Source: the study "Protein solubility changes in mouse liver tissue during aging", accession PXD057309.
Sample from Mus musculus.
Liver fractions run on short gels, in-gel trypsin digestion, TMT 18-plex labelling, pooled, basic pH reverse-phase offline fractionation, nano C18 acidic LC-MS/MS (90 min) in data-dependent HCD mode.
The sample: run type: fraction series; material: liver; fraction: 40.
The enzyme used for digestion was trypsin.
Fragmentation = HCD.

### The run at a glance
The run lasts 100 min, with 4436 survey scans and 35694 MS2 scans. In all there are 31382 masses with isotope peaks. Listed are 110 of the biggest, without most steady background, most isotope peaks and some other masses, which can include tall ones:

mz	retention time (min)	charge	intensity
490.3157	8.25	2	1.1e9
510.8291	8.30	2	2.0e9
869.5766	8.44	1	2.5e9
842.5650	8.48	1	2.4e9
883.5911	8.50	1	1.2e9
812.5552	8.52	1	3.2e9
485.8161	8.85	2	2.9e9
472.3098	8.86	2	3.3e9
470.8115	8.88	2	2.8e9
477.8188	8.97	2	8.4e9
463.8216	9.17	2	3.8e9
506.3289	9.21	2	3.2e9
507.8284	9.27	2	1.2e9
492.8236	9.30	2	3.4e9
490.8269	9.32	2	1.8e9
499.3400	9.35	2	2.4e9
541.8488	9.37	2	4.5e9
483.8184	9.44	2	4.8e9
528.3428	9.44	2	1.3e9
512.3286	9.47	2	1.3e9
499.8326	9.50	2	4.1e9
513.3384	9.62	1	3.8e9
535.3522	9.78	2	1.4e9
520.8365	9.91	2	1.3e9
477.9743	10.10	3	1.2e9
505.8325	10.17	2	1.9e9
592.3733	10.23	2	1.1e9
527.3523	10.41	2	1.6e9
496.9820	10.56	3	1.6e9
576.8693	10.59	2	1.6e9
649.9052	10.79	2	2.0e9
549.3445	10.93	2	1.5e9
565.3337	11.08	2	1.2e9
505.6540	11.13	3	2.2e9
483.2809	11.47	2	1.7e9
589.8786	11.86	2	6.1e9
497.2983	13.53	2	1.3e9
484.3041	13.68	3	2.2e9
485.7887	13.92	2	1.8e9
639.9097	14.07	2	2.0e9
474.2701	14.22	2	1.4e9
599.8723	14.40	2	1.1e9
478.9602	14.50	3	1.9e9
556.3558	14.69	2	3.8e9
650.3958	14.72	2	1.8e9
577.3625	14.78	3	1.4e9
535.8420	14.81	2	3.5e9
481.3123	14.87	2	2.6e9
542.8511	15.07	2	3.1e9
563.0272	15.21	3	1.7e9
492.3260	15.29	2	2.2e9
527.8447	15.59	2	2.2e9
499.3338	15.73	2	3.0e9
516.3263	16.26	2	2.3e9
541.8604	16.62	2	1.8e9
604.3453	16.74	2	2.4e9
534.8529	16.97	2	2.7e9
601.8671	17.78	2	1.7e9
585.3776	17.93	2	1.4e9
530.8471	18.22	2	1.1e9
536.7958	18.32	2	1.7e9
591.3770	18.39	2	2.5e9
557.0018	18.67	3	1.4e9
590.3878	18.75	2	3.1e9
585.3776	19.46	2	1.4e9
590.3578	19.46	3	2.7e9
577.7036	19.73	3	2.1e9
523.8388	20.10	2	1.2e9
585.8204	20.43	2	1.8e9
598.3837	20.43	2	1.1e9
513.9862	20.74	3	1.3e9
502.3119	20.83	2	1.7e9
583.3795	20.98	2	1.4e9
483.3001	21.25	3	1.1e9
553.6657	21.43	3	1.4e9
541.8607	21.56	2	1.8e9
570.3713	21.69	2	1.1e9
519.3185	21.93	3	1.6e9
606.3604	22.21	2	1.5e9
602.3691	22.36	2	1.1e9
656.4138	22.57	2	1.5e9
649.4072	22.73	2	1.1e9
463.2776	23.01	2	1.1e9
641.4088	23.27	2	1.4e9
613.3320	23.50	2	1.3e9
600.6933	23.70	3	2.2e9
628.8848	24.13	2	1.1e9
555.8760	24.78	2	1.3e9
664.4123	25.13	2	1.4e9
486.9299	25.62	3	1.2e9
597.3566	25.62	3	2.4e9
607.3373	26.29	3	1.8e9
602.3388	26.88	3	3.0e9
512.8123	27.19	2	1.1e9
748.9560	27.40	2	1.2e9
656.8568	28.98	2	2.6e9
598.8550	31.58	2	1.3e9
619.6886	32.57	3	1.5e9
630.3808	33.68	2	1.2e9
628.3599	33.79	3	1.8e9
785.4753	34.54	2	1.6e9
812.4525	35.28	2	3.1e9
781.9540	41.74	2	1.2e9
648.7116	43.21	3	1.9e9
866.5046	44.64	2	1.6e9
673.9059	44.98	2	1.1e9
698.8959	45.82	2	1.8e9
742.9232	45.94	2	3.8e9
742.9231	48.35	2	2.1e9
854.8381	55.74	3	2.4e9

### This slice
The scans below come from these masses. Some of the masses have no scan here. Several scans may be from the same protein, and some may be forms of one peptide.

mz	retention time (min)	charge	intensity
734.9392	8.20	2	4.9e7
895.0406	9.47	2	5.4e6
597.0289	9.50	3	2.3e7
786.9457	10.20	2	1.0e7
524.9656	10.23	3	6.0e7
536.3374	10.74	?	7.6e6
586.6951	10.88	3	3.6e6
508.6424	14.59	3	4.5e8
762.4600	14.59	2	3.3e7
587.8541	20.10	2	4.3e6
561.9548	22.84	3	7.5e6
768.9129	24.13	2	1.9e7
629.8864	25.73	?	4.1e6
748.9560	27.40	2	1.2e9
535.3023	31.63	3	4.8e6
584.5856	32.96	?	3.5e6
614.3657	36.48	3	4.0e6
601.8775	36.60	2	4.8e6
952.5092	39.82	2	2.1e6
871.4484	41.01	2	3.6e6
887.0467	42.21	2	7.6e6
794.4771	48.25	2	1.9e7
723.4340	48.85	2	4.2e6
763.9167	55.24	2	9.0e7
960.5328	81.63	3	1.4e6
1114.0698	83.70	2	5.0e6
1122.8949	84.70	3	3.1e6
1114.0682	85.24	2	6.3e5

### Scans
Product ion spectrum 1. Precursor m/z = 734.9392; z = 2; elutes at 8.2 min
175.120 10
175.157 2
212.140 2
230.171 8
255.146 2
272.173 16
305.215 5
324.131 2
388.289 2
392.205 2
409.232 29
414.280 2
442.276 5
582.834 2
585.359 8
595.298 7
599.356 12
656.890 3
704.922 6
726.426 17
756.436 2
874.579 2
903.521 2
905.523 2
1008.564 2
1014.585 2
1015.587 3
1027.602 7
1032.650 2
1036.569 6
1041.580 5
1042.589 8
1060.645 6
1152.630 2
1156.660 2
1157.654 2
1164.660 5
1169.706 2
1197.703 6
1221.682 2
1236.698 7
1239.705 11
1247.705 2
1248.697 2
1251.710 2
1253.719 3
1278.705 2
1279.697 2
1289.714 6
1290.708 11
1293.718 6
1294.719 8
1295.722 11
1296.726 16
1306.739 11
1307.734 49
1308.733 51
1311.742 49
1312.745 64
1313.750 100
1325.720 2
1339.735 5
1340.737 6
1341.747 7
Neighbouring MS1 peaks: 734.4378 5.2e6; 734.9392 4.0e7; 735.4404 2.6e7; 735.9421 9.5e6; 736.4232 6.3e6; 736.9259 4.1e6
Peak annotations:
175.120 → y1+
255.146 → y2-NH3+
272.173 → y2+
305.215 → tag ion
392.205 → y3-NH3+
409.232 → y3+
414.280 → a1+
442.276 → b1+
595.298 → y5+
599.356 → b5++
726.426 → precursor-NH3++
874.579 → b2+
1027.602 → y6+
1032.650 → a4+
1060.645 → b4+
1169.706 → a5+
1197.703 → b5+
Candidates, best first:
1) (tmtpro)-HK(tmtpro)GEHPR (95%)

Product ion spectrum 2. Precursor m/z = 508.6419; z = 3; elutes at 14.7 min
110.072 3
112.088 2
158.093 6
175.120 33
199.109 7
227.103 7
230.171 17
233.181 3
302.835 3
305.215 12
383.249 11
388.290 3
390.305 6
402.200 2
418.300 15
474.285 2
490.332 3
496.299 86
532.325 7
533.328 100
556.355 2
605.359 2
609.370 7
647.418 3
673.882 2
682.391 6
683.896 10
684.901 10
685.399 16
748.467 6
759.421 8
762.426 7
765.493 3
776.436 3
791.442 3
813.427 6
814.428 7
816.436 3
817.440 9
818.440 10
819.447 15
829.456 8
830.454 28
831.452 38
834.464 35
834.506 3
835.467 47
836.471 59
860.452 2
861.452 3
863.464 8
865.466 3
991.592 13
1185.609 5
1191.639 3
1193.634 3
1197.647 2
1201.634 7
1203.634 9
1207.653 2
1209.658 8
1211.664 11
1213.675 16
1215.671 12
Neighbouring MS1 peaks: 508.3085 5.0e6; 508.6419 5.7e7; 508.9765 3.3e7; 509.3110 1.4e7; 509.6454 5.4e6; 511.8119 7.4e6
Peak annotations:
112.088 → R-NH3 immonium
158.093 → y1-NH3+
175.120 → y1+
305.215 → tag ion
383.249 → y4++
390.305 → a1+
418.300 → b1+
496.299 → y6++
533.328 → b2+
647.418 → y3-NH3+
748.467 → y4-NH3+
759.421 → b4+
765.493 → y4+
991.592 → y6+
Candidates, best first:
1) (tmtpro)-LDPETGK(tmtpro)R (98%)

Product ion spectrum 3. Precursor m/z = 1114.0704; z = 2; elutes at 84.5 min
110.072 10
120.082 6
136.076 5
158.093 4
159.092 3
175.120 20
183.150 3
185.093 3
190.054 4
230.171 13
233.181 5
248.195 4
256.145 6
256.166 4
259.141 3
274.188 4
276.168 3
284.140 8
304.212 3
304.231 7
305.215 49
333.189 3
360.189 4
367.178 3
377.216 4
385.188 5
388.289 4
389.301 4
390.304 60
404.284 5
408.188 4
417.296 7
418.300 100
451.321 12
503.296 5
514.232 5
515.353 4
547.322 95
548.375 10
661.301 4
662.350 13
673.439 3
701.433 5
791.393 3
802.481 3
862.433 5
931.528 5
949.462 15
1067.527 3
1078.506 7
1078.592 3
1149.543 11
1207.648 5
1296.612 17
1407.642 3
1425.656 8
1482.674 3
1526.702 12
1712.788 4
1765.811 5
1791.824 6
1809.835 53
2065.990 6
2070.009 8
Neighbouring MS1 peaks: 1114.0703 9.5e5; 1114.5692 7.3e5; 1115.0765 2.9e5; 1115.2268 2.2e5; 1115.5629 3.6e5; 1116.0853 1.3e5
Peak annotations:
120.082 → F immonium
158.093 → y1-NH3+
159.092 → W immonium
175.120 → y1+
256.145 → int. PW-CO
259.141 → y2-NH3+
276.168 → y2+
284.140 → int. PW
305.215 → tag ion
360.189 → y3-NH3+
367.178 → int. PWT-H2O
377.216 → y3+
385.188 → int. PWT
390.304 → a1+
418.300 → b1+
514.232 → int. PWTE
515.353 → b2+
547.322 → y5+
661.301 → int. PWTEF
662.350 → y6+
673.439 → a3+
701.433 → b3+
791.393 → y7+
802.481 → b4+
862.433 → y8+
931.528 → b5+
949.462 → y9+
1078.506 → y10+
1078.592 → b6+
1149.543 → y11+
1296.612 → y12+
1407.642 → y13-H2O+
1425.656 → y13+
1526.702 → y14+
1712.788 → y15+
1791.824 → y16-H2O+
1809.835 → y16+
Candidates, best first:
1) (tmtpro)-LPWTEFAESAEDGLTTR (99%)

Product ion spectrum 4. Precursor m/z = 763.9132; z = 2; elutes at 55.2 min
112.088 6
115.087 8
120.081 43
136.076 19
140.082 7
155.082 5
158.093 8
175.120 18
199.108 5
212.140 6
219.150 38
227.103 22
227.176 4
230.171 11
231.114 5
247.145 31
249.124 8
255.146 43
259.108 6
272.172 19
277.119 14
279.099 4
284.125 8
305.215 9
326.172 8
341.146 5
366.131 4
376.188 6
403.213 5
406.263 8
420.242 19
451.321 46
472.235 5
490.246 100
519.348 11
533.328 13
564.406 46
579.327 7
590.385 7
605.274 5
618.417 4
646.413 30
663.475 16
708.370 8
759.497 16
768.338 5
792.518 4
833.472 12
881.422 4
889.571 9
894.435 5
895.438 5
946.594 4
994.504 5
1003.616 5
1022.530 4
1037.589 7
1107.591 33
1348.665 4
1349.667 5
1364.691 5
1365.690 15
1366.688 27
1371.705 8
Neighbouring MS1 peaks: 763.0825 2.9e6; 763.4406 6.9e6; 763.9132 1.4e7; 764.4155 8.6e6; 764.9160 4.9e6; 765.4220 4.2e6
Peak annotations:
112.088 → R-NH3 immonium
136.076 → Y immonium
158.093 → y1-NH3+
175.120 → y1+
227.176 → int. LL
255.146 → y2-NH3+
272.172 → y2+
279.099 → int. YD
305.215 → tag ion
366.131 → int. YDS
403.213 → y3+
420.242 → b1+
472.235 → y4-H2O+
490.246 → y4+
533.328 → b2+
605.274 → y5+
618.417 → a3+
646.413 → b3+
759.497 → b4+
768.338 → y6+
881.422 → y7+
994.504 → y8+
1037.589 → b6+
1107.591 → y9+
Candidates, best first:
1) (tmtpro)-DLLIYDSMPR (90%)

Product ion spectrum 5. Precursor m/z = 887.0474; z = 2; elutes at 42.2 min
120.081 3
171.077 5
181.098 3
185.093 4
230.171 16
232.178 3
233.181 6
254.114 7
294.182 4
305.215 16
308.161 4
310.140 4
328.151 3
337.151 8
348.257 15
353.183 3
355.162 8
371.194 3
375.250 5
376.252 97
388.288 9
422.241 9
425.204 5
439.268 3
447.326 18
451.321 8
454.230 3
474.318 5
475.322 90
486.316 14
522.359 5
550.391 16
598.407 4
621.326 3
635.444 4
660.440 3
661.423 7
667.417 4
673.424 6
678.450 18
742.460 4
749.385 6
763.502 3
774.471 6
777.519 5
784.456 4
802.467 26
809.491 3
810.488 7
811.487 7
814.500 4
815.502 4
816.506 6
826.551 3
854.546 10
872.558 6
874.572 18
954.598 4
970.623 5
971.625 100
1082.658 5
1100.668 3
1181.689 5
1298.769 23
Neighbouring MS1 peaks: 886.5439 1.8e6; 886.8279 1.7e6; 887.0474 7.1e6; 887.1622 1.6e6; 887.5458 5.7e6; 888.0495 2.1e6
Peak annotations:
294.182 → int. PPV
305.215 → tag ion
310.140 → int. PTE-H2O
328.151 → int. PTE
348.257 → a1+
376.252 → b1+
422.241 → int. PPVQ
425.204 → int. PTEP
447.326 → a2+
475.322 → b2+
486.316 → y6++
550.391 → y2+
621.326 → int. PTEPPV
660.440 → y3-H2O+
661.423 → y3-NH3+
673.424 → b4+
678.450 → y3+
774.471 → a5+
777.519 → y4+
784.456 → b5-H2O+
802.467 → b5+
854.546 → int. PPVQK(tmtpro)
874.572 → y5+
954.598 → y6-NH3+
971.625 → y6+
1082.658 → y7-H2O+
1100.668 → y7+
1298.769 → y9+
Candidates, best first:
1) (tmtpro)-AVPTEPPVQK(tmtpro)V (99%)

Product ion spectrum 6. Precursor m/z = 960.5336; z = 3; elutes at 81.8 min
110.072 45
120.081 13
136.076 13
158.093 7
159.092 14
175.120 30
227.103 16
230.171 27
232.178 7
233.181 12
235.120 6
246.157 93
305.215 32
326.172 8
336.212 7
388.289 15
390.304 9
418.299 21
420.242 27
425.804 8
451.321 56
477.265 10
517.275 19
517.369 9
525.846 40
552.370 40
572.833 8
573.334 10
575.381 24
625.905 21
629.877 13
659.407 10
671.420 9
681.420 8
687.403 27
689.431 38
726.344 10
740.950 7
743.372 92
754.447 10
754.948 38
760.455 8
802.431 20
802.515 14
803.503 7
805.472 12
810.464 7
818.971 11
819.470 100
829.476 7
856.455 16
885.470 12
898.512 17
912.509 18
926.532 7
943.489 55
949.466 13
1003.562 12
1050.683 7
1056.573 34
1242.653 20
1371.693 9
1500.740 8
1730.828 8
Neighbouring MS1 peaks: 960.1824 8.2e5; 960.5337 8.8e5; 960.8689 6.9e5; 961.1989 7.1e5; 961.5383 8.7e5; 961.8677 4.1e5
Peak annotations:
158.093 → y1-NH3+
159.092 → W immonium
175.120 → y1+
227.103 → int. PE
246.157 → y2+
305.215 → tag ion
326.172 → int. PEV
425.804 → b2++
517.275 → y5+
525.846 → b4++
575.381 → b5++
625.905 → b6++
681.420 → b7-H2O++
726.344 → y7-NH3+
743.372 → y7+
754.948 → b8++
810.464 → b9-H2O++
819.470 → b9++
856.455 → y8+
912.509 → b10++
943.489 → y9+
1003.562 → b12-H2O++
1050.683 → b4+
1056.573 → y10+
1242.653 → y11+
1371.693 → y12+
1500.740 → y13+
1730.828 → y15+
Candidates, best first:
1) (tmtpro)-K(tmtpro)LAEVTEEEWLSIPEVGDAR (98%)

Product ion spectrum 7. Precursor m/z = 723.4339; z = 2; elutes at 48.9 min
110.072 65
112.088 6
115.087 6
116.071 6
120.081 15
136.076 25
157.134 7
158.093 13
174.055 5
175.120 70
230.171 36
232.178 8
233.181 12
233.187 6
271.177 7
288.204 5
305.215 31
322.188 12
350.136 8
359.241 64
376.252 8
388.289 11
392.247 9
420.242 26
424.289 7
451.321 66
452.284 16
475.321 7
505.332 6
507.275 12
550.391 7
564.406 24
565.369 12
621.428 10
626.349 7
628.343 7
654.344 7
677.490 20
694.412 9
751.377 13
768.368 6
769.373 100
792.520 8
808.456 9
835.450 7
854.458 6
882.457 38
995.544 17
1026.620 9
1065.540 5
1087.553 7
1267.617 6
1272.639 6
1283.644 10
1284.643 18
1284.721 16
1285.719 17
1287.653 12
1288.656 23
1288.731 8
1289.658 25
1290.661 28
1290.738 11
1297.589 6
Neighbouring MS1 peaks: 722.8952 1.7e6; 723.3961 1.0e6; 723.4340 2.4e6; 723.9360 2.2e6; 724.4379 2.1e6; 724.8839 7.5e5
Peak annotations:
120.081 → F immonium
305.215 → tag ion
350.136 → int. SFD
392.247 → a1+
420.242 → b1+
451.321 → y1+
507.275 → b2+
564.406 → y2+
626.349 → a3+
654.344 → b3+
677.490 → y3+
769.373 → b4+
792.520 → y4+
854.458 → a5+
882.457 → b5+
995.544 → b6+
1026.620 → y6+
Candidates, best first:
1) (tmtpro)-DSFDIIK(tmtpro) (99%)
Likely co-fragmented peptide: (tmtpro)-FLENYDAIR (2+, m/z 722.90): y1+ 175.120, y2+ 288.204, y3+ 359.241, b2+ 565.369, b3+ 694.412, y6+ 751.377, b4+ 808.456

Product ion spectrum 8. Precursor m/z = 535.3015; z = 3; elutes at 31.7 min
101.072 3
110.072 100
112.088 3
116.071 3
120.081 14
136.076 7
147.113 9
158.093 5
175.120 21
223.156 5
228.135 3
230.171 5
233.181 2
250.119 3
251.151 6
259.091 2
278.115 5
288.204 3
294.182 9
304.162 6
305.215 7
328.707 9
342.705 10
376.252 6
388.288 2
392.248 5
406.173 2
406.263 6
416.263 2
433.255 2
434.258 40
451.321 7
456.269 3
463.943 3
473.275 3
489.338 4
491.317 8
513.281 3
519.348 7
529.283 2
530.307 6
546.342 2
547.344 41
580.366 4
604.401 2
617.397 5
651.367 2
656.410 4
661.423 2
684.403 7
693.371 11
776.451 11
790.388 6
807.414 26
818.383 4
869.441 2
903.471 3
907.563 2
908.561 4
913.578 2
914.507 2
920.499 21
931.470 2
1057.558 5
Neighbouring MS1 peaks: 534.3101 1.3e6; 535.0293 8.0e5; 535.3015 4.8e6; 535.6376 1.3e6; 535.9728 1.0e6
Peak annotations:
101.072 → Q immonium
110.072 → H immonium
112.088 → R-NH3 immonium
136.076 → Y immonium
158.093 → y1-NH3+
175.120 → y1+
223.156 → int. LH-CO
228.135 → int. LN
250.119 → int. NY-CO
251.151 → int. LH
278.115 → int. NY
288.204 → y2+
305.215 → tag ion
342.705 → b3++
406.173 → int. YNQ
406.263 → a1+
416.263 → y3+
434.258 → b1+
456.269 → b5++
513.281 → y4-NH3+
519.348 → a2+
529.283 → y8++
530.307 → y4+
547.344 → b2+
656.410 → a3+
684.403 → b3+
693.371 → y5+
790.388 → y6-NH3+
807.414 → y6+
903.471 → y7-NH3+
920.499 → y7+
1057.558 → y8+
Candidates, best first:
1) (tmtpro)-ELHLNYNQLR (99%)

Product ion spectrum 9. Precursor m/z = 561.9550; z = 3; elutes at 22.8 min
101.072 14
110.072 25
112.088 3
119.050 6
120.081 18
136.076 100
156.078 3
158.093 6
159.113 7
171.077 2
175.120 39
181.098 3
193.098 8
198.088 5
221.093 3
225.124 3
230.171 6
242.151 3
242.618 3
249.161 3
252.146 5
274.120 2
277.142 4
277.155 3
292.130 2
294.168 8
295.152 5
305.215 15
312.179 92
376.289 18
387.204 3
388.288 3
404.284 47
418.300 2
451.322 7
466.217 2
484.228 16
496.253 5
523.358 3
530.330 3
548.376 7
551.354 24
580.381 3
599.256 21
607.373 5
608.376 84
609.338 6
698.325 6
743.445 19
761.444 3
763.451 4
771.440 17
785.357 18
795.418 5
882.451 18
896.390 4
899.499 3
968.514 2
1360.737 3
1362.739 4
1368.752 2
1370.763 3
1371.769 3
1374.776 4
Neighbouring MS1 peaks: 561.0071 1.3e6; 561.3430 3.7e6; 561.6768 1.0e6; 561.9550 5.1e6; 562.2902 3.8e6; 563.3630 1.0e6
Peak annotations:
101.072 → Q immonium
110.072 → H immonium
112.088 → R-NH3 immonium
120.081 → F immonium
136.076 → Y immonium
158.093 → y1-NH3+
175.120 → y1+
193.098 → int. GY-CO
221.093 → int. GY
242.618 → y4++
292.130 → int. YQ
294.168 → y2-H2O+
295.152 → y2-NH3+
305.215 → tag ion
312.179 → y2+
376.289 → a1+
404.284 → b1+
466.217 → y4-H2O+
484.228 → y4+
523.358 → a2+
551.354 → b2+
580.381 → a3+
599.256 → y5+
608.376 → b3+
698.325 → y6+
743.445 → a4+
771.440 → b4+
785.357 → y7+
896.390 → y8-NH3+
899.499 → b5+
968.514 → b6-H2O+
Candidates, best first:
1) (tmtpro)-VFGYQSVDGDHR (99%)

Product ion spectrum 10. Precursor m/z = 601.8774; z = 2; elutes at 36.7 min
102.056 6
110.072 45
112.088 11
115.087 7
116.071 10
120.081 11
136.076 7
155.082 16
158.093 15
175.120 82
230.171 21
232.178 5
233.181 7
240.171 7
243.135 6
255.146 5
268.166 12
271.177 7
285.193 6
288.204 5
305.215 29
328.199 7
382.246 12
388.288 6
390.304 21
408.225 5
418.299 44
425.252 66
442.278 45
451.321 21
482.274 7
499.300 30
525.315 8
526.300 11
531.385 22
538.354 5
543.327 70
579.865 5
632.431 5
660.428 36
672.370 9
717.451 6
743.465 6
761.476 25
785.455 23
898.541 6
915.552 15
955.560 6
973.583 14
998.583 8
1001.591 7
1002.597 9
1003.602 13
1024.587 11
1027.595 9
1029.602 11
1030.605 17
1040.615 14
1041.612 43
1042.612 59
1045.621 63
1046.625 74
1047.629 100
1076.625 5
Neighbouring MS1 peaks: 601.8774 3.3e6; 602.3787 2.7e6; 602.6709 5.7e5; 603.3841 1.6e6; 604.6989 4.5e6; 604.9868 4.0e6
Peak annotations:
102.056 → E immonium
112.088 → R-NH3 immonium
155.082 → int. PG
158.093 → y1-NH3+
175.120 → y1+
243.135 → int. IE
268.166 → int. PGI
271.177 → y2-NH3+
288.204 → y2+
305.215 → tag ion
328.199 → y3-NH3+
390.304 → a1+
418.299 → b1+
425.252 → y4-NH3+
442.278 → y4+
525.315 → y5-H2O+
526.300 → y5-NH3+
531.385 → b2+
543.327 → y5+
632.431 → a3+
660.428 → b3+
672.370 → y6+
743.465 → b4-H2O+
761.476 → b4+
785.455 → y7+
915.552 → b6+
Candidates, best first:
1) (tmtpro)-IIETPGIR (99%)

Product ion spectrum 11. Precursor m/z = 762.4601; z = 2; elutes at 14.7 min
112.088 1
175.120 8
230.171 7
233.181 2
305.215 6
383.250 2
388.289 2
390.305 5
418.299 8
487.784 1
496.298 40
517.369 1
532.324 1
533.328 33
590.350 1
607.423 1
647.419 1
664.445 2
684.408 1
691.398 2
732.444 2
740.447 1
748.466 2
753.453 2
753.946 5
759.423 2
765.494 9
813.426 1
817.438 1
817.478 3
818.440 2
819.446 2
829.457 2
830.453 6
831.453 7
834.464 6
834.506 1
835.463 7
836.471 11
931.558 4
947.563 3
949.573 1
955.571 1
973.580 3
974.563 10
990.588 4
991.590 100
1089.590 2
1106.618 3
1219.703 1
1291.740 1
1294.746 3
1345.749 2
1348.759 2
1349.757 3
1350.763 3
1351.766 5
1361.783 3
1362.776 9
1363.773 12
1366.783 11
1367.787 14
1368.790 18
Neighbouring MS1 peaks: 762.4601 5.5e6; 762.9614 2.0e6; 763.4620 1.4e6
Same neutral mass as scan 2, at another charge and at about the same time. Shared peaks include that scan's b1+, b2+, b4+, y1+, y4+, y4++, y6+ and y6++.
Peak annotations:
112.088 → R-NH3 immonium
175.120 → y1+
305.215 → tag ion
383.250 → y4++
390.305 → a1+
418.299 → b1+
487.784 → y6-NH3++
496.298 → y6++
533.328 → b2+
607.423 → y2+
647.419 → y3-NH3+
664.445 → y3+
748.466 → y4-NH3+
753.453 → precursor-H2O++
753.946 → precursor-NH3++
759.423 → b4+
765.494 → y4+
817.478 → int. PETGK(tmtpro)
973.580 → y6-H2O+
974.563 → y6-NH3+
991.590 → y6+
1089.590 → y7-NH3+
1106.618 → y7+
Candidates, best first:
1) (tmtpro)-LDPETGK(tmtpro)R (99%)

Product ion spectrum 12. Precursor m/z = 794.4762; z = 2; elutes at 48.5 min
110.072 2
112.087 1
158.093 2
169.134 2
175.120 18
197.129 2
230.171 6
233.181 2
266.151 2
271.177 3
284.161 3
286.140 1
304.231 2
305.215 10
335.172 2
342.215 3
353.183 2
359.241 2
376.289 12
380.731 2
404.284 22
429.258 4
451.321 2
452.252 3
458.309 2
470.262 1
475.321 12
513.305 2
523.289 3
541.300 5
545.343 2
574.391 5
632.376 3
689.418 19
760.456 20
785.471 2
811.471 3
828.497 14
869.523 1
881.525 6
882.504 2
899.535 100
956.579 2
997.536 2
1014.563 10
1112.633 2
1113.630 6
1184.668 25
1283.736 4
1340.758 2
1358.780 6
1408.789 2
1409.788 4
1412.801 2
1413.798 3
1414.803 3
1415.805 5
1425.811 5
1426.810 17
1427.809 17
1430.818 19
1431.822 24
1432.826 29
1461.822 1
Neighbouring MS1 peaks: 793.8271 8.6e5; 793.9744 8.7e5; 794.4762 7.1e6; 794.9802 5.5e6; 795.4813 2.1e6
Peak annotations:
112.087 → R-NH3 immonium
158.093 → y1-NH3+
169.134 → int. PV-CO
175.120 → y1+
197.129 → int. PV
266.151 → int. PVS-H2O
271.177 → y2-NH3+
284.161 → int. PVS
286.140 → int. AVD
305.215 → tag ion
342.215 → y3-NH3+
359.241 → y3+
376.289 → a1+
404.284 → b1+
458.309 → y4+
470.262 → int. PVSSV
475.321 → b2+
541.300 → int. PVSSVA
545.343 → y5+
574.391 → b3+
632.376 → y6+
689.418 → b4+
760.456 → b5+
785.471 → precursor-H2O++
811.471 → y8-NH3+
828.497 → y8+
881.525 → y9-H2O+
882.504 → y9-NH3+
899.535 → y9+
956.579 → b7+
997.536 → y10-NH3+
1014.563 → y10+
1112.633 → b9-H2O+
1113.630 → y11+
1184.668 → y12+
Candidates, best first:
1) (tmtpro)-VAVDAPVSSVALR (99%)

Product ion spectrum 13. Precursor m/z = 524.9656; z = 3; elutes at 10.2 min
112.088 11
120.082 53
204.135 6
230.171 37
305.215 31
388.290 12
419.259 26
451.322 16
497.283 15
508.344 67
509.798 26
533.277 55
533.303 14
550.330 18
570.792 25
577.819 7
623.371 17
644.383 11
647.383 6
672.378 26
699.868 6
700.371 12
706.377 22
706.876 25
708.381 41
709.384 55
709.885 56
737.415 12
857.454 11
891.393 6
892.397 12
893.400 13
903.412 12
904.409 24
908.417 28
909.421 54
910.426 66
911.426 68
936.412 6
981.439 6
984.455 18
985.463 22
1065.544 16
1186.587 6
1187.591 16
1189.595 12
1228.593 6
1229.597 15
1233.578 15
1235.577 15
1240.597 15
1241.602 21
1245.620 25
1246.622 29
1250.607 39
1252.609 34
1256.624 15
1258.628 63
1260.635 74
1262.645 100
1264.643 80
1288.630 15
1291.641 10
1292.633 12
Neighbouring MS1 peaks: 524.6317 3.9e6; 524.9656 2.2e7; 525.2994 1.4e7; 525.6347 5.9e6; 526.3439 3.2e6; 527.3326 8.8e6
Peak annotations:
112.088 → R-NH3 immonium
120.082 → F immonium
305.215 → tag ion
419.259 → b1+
451.322 → y1+
508.344 → y2+
533.277 → b6++
533.303 → b2+
577.819 → y7++
623.371 → y3+
672.378 → b3-NH3+
737.415 → y4+
1065.544 → b6+
Candidates, best first:
1) (tmtpro)-NNRFNDGK(tmtpro) (99%)

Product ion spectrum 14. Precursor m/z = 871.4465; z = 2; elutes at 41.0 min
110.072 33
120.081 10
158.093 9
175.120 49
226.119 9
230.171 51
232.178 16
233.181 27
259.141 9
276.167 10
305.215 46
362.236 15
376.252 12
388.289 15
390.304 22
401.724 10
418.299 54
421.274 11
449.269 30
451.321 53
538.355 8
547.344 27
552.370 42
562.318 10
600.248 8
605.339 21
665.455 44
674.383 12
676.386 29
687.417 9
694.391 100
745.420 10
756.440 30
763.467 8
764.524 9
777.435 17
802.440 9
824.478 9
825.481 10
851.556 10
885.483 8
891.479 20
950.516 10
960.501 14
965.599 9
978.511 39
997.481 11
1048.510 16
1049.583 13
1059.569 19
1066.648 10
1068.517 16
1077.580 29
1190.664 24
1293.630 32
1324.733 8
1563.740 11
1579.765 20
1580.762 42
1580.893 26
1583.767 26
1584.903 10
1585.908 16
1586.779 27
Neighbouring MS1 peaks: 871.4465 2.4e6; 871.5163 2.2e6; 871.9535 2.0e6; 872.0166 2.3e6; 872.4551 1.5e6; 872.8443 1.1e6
Peak annotations:
120.081 → F immonium
158.093 → y1-NH3+
175.120 → y1+
259.141 → y2-NH3+
276.167 → y2+
305.215 → tag ion
362.236 → b1+
421.274 → a2+
449.269 → b2+
600.248 → int. PQAGMD
674.383 → b4+
676.386 → y6-H2O+
694.391 → y6+
745.420 → b5+
802.440 → b6+
997.481 → y9+
1048.510 → b8+
1068.517 → y10+
1293.630 → y12+
Candidates, best first:
1) (tmtpro)-GSPQAGMDLSFATR (90%)

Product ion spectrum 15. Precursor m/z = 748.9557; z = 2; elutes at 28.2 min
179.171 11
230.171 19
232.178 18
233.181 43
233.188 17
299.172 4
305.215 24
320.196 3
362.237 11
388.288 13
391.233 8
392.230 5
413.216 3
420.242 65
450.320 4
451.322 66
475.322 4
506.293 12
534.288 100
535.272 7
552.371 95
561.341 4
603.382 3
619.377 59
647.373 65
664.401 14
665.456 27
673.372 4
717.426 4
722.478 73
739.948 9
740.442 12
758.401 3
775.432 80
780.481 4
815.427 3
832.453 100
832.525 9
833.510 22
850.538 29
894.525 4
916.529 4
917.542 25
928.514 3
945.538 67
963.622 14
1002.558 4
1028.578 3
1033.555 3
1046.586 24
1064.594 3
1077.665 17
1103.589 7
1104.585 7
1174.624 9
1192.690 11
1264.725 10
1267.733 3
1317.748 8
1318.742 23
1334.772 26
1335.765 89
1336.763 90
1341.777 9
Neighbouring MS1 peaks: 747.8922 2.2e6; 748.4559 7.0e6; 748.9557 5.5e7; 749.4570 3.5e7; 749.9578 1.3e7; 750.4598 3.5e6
Peak annotations:
305.215 → tag ion
362.237 → b1+
451.322 → y1+
475.322 → b2+
552.371 → y2+
603.382 → b3+
665.456 → y3+
717.426 → b4+
739.948 → precursor-H2O++
740.442 → precursor-NH3++
780.481 → y4+
815.427 → b5-NH3+
832.453 → b5+
894.525 → y5+
917.542 → a6+
928.514 → b6-NH3+
945.538 → b6+
1028.578 → b7-H2O+
1046.586 → b7+
Candidates, best first:
1) (tmtpro)-GIQNDLTK(tmtpro) (98%)
Likely co-fragmented peptide: (tmtpro)-DNIQGITK(tmtpro) (2+, m/z 748.95): b2+ 534.288, b3+ 647.373, y4+ 722.478, b4+ 775.432, y5+ 850.538, y6+ 963.622, y7+ 1077.665

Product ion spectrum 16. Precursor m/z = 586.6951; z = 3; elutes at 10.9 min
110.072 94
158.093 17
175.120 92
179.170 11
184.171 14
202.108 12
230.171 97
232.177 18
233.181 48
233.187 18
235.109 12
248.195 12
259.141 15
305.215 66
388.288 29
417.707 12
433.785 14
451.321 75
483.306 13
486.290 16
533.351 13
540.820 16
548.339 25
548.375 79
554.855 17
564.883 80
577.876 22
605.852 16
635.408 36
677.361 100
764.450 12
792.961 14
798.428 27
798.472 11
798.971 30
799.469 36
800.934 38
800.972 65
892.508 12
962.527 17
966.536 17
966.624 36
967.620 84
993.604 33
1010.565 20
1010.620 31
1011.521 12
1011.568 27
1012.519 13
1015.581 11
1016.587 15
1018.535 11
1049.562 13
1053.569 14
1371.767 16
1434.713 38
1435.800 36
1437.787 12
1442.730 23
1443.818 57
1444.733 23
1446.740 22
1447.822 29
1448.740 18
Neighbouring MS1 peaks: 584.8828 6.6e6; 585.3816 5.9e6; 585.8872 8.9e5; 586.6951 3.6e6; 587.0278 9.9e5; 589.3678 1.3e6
Peak annotations:
305.215 → tag ion
433.785 → b2++
451.321 → y1+
548.375 → y2+
605.852 → b5++
635.408 → y3+
764.450 → y4+
892.508 → y5+
966.624 → a3+
Candidates, best first:
1) (tmtpro)-K(tmtpro)EQESPK(tmtpro) (90%)

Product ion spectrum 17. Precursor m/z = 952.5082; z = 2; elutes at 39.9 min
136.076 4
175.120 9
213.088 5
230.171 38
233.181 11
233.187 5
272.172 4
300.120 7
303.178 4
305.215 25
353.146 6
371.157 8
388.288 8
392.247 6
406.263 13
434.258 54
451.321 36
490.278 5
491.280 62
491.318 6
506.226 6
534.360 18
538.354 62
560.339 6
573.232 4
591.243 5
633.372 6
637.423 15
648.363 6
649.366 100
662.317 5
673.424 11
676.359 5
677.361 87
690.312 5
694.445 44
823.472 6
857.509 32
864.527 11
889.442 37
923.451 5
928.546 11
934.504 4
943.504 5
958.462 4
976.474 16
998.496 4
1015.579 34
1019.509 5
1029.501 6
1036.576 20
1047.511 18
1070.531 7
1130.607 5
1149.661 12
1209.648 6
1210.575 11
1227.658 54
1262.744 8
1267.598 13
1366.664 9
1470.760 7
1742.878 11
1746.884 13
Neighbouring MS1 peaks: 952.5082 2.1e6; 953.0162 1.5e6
Peak annotations:
136.076 → Y immonium
213.088 → int. PD
300.120 → int. PDS
305.215 → tag ion
371.157 → int. PDSA
406.263 → a1+
434.258 → b1+
451.321 → y1+
491.280 → b2+
538.354 → y2+
591.243 → int. PDSAYG
637.423 → y3+
649.366 → a3+
677.361 → b3+
694.445 → y4+
857.509 → y5+
889.442 → b5+
928.546 → y6+
943.504 → precursor-H2O++
958.462 → b6-H2O+
976.474 → b6+
1015.579 → y7+
1019.509 → a7+
1029.501 → b7-H2O+
1047.511 → b7+
1130.607 → y8+
1209.648 → y9-H2O+
1210.575 → b8+
1227.658 → y9+
1267.598 → b9+
1366.664 → b10+
1470.760 → y11+
Candidates, best first:
1) (tmtpro)-EGWPDSAYGVSK(tmtpro) (99%)

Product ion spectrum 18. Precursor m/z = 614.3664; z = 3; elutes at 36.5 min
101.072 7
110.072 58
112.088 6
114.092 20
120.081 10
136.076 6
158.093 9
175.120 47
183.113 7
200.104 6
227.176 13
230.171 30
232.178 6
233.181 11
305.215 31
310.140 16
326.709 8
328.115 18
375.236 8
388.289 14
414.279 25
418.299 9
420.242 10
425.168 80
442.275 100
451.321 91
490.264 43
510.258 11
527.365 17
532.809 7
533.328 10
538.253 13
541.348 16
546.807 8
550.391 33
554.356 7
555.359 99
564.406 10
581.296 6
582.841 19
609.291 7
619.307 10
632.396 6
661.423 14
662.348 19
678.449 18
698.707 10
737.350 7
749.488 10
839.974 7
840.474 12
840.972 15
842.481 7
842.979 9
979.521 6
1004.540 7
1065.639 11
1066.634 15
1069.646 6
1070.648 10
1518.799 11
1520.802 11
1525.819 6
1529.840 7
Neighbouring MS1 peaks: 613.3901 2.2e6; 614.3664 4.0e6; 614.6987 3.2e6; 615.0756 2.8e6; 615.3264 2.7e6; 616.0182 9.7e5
Peak annotations:
101.072 → Q immonium
110.072 → H immonium
200.104 → int. AQ
305.215 → tag ion
310.140 → int. PPD
326.709 → b3++
328.115 → int. PDD
375.236 → b4++
414.279 → a1+
425.168 → int. PPDD
442.275 → b1+
451.321 → y1+
490.264 → b6++
527.365 → a2+
538.253 → int. PPDDL
546.807 → b7++
550.391 → y2+
555.359 → b2+
609.291 → int. PPDDLA
661.423 → y3-NH3+
678.449 → y3+
749.488 → y4+
979.521 → b6+
Candidates, best first:
1) (tmtpro)-HLPPDDLAQVK(tmtpro) (99%)

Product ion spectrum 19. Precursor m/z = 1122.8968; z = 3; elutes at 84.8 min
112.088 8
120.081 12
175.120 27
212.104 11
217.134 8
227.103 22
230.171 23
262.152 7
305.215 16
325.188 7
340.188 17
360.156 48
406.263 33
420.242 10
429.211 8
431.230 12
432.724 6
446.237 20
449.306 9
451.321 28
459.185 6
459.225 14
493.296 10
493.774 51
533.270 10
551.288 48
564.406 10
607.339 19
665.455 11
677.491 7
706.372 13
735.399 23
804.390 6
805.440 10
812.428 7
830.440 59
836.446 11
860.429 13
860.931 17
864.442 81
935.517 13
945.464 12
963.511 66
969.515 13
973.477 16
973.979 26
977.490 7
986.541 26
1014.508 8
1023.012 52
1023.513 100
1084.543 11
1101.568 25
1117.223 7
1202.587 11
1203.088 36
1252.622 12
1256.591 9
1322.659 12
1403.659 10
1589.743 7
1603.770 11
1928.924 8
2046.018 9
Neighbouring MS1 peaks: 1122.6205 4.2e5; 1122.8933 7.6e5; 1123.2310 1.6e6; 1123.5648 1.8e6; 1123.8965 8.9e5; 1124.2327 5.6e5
Peak annotations:
112.088 → R-NH3 immonium
120.081 → F immonium
175.120 → y1+
227.103 → int. PE
262.152 → y2+
305.215 → tag ion
340.188 → int. PEL
360.156 → int. PFD
406.263 → b1+
429.211 → y4-NH3+
446.237 → y4+
459.185 → int. SNQE
459.225 → int. VPFD
493.296 → b2+
493.774 → y9++
533.270 → y5+
551.288 → y10++
607.339 → b3+
735.399 → b4+
812.428 → y8-H2O+
830.440 → y8+
836.446 → a5+
860.429 → y15++
860.931 → y15++ 13C
864.442 → b5+
935.517 → a6+
963.511 → b6+
969.515 → y9-NH3+
973.477 → y17++
973.979 → y17++ 13C
986.541 → y9+
1014.508 → y18-NH3++
1023.012 → y18++
1023.513 → y18++ 13C
1084.543 → y10-NH3+
1101.568 → y10+
1117.223 → precursor-NH3+++
1202.587 → y21++
1256.591 → y12-NH3+
1322.659 → b9+
1403.659 → y13-NH3+
1589.743 → y14-NH3+
1928.924 → y17-NH3+
Candidates, best first:
1) (tmtpro)-TSNQEVPFDVPELWFGDDRPSLSPSSR (99%)

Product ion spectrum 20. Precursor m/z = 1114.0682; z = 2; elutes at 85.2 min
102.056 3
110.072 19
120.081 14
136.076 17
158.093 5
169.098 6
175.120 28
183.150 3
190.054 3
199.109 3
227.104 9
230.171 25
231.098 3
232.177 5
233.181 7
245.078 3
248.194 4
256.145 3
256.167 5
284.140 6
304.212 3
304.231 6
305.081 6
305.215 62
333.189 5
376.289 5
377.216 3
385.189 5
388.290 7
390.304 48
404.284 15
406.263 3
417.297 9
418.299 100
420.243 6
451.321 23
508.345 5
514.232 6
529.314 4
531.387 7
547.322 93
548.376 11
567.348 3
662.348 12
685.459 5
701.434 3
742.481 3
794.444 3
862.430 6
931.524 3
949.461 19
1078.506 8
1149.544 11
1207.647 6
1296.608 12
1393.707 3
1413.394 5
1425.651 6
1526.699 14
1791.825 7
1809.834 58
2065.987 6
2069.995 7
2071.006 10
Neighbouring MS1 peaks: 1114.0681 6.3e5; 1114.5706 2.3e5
Same precursor as scan 3. Recurring here: that scan's y8+, y9+, y10+, y11+, y12+, y13+, y14+ and y16+.
Peak annotations:
102.056 → E immonium
120.081 → F immonium
158.093 → y1-NH3+
175.120 → y1+
231.098 → int. TE
245.078 → int. ED
256.145 → int. PW-CO
284.140 → int. PW
305.215 → tag ion
377.216 → y3+
385.189 → int. PWT
390.304 → a1+
418.299 → b1+
514.232 → int. PWTE
529.314 → y5-H2O+
547.322 → y5+
662.348 → y6+
701.434 → b3+
862.430 → y8+
931.524 → b5+
949.461 → y9+
1078.506 → y10+
1149.544 → y11+
1296.608 → y12+
1425.651 → y13+
1526.699 → y14+
1791.825 → y16-H2O+
1809.834 → y16+
Candidates, best first:
1) (tmtpro)-LPWTEFAESAEDGLTTR (99%)

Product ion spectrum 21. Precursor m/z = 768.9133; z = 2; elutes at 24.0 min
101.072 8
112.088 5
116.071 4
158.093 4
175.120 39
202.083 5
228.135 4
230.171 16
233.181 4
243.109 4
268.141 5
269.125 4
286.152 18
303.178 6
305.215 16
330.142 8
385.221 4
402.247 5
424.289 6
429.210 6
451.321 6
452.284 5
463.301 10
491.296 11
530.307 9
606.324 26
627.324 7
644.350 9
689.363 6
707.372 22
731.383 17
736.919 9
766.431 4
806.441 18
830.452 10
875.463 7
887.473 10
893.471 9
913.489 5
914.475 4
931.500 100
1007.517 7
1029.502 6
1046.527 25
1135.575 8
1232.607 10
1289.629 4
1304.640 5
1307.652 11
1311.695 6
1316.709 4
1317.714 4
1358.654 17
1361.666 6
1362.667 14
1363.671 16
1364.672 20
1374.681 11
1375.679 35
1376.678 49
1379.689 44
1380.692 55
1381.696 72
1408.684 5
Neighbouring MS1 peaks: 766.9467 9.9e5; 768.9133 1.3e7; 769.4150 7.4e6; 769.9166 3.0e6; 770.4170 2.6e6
Peak annotations:
101.072 → Q immonium
112.088 → R-NH3 immonium
158.093 → y1-NH3+
175.120 → y1+
202.083 → int. SN
228.135 → int. QV
243.109 → int. NQ
286.152 → y2-NH3+
303.178 → y2+
305.215 → tag ion
330.142 → int. SNQ
385.221 → y3-NH3+
402.247 → y3+
429.210 → int. VSNQ
463.301 → a1+
491.296 → b1+
530.307 → y4+
606.324 → b2+
627.324 → y5-NH3+
644.350 → y5+
689.363 → b3-H2O+
707.372 → b3+
731.383 → y6+
806.441 → b4+
830.452 → y7+
875.463 → b5-H2O+
893.471 → b5+
913.489 → y8-H2O+
914.475 → y8-NH3+
931.500 → y8+
1007.517 → b6+
1029.502 → y9-NH3+
1046.527 → y9+
1135.575 → b7+
Candidates, best first:
1) (tmtpro)-WDTVSNQVQR (99%)

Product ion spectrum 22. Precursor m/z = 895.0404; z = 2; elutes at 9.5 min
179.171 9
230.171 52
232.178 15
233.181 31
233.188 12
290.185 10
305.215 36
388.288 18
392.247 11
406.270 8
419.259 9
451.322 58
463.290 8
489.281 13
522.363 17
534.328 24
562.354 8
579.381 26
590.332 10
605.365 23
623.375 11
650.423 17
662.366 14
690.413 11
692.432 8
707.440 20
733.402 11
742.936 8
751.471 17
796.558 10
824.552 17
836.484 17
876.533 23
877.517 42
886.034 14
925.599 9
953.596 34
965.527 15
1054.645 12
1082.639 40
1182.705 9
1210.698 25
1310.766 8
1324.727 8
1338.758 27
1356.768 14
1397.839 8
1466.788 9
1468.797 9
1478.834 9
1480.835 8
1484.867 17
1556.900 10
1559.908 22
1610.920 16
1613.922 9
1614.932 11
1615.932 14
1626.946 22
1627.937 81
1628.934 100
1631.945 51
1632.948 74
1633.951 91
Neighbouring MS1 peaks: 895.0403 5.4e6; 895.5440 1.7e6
Peak annotations:
305.215 → tag ion
392.247 → b1+
451.322 → y1+
562.354 → y2-NH3+
579.381 → y2+
690.413 → y3-NH3+
707.440 → y3+
796.558 → a2+
824.552 → b2+
836.484 → y4+
886.034 → precursor-H2O++
925.599 → a3+
953.596 → b3+
965.527 → y5+
1054.645 → a4+
1082.639 → b4+
1182.705 → a5+
1210.698 → b5+
1310.766 → a6+
1338.758 → b6+
1397.839 → y6+
Candidates, best first:
1) (tmtpro)-SK(tmtpro)EEQQK(tmtpro) (99%)

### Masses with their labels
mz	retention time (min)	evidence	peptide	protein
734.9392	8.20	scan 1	(tmtpro)-HK(tmtpro)GEHPR	Ftcd
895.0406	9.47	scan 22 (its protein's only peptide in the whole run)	(tmtpro)-SK(tmtpro)EEQQK(tmtpro)	Mrps5 (rests on one peptide)
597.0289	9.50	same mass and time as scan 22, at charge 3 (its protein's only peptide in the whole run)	(tmtpro)-SK(tmtpro)EEQQK(tmtpro)	Mrps5 (rests on one peptide)
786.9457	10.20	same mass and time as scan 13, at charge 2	(tmtpro)-NNRFNDGK(tmtpro)	Rgn
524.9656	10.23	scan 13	(tmtpro)-NNRFNDGK(tmtpro)	Rgn
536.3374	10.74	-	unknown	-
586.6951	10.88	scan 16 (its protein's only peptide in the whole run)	(tmtpro)-K(tmtpro)EQESPK(tmtpro)	Inpp5d (rests on one peptide)
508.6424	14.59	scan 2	(tmtpro)-LDPETGK(tmtpro)R	Rgn
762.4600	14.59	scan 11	(tmtpro)-LDPETGK(tmtpro)R	Rgn
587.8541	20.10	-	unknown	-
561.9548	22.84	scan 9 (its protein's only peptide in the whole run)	(tmtpro)-VFGYQSVDGDHR	Cyp8b1 (rests on one peptide)
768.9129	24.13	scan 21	(tmtpro)-WDTVSNQVQR	Rgn
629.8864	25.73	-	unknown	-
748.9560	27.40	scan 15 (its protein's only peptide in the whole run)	(tmtpro)-GIQNDLTK(tmtpro)	Cavin2 (rests on one peptide)
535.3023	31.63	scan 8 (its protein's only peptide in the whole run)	(tmtpro)-ELHLNYNQLR	Cnot6 (rests on one peptide)
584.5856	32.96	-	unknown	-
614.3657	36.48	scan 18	(tmtpro)-HLPPDDLAQVK(tmtpro)	Upb1
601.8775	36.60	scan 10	(tmtpro)-IIETPGIR	Lrpprc
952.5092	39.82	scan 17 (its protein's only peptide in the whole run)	(tmtpro)-EGWPDSAYGVSK(tmtpro)	Cbr3 (rests on one peptide)
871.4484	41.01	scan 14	(tmtpro)-GSPQAGMDLSFATR	Sntb1
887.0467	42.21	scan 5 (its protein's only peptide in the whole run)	(tmtpro)-AVPTEPPVQK(tmtpro)V	Slc35b2 (rests on one peptide)
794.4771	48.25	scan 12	(tmtpro)-VAVDAPVSSVALR	Rgn
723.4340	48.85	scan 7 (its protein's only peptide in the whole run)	(tmtpro)-DSFDIIK(tmtpro)	Fbln1 (rests on one peptide)
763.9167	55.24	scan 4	(tmtpro)-DLLIYDSMPR	Sntb1
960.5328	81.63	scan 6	(tmtpro)-K(tmtpro)LAEVTEEEWLSIPEVGDAR	Prpf6
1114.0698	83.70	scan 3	(tmtpro)-LPWTEFAESAEDGLTTR	Upb1
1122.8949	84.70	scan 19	(tmtpro)-TSNQEVPFDVPELWFGDDRPSLSPSSR	Lrpprc
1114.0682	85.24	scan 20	(tmtpro)-LPWTEFAESAEDGLTTR	Upb1

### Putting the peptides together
- Scans 2, 11, 12, 13 and 21: 4 peptides of Regucalcin (Rgn, Q64374). These scans cover residues 42-64, 99-106 and 227-234 of its 299 residues.
- Scans 3, 18 and 20: 2 peptides of Beta-ureidopropionase (Upb1, Q8VC97). These scans cover residues 16-26 and 133-149 of its 393 residues.
- Scans 4 and 14: 2 peptides of Beta-1-syntrophin (Sntb1, Q99L88). These scans cover residues 351-360 and 387-400 of its 537 residues.
- Scans 10 and 19: 2 peptides of Leucine-rich PPR motif-containing protein, mitochondrial (Lrpprc, Q6PB66). These scans cover residues 909-916 and 1001-1027 of its 1392 residues.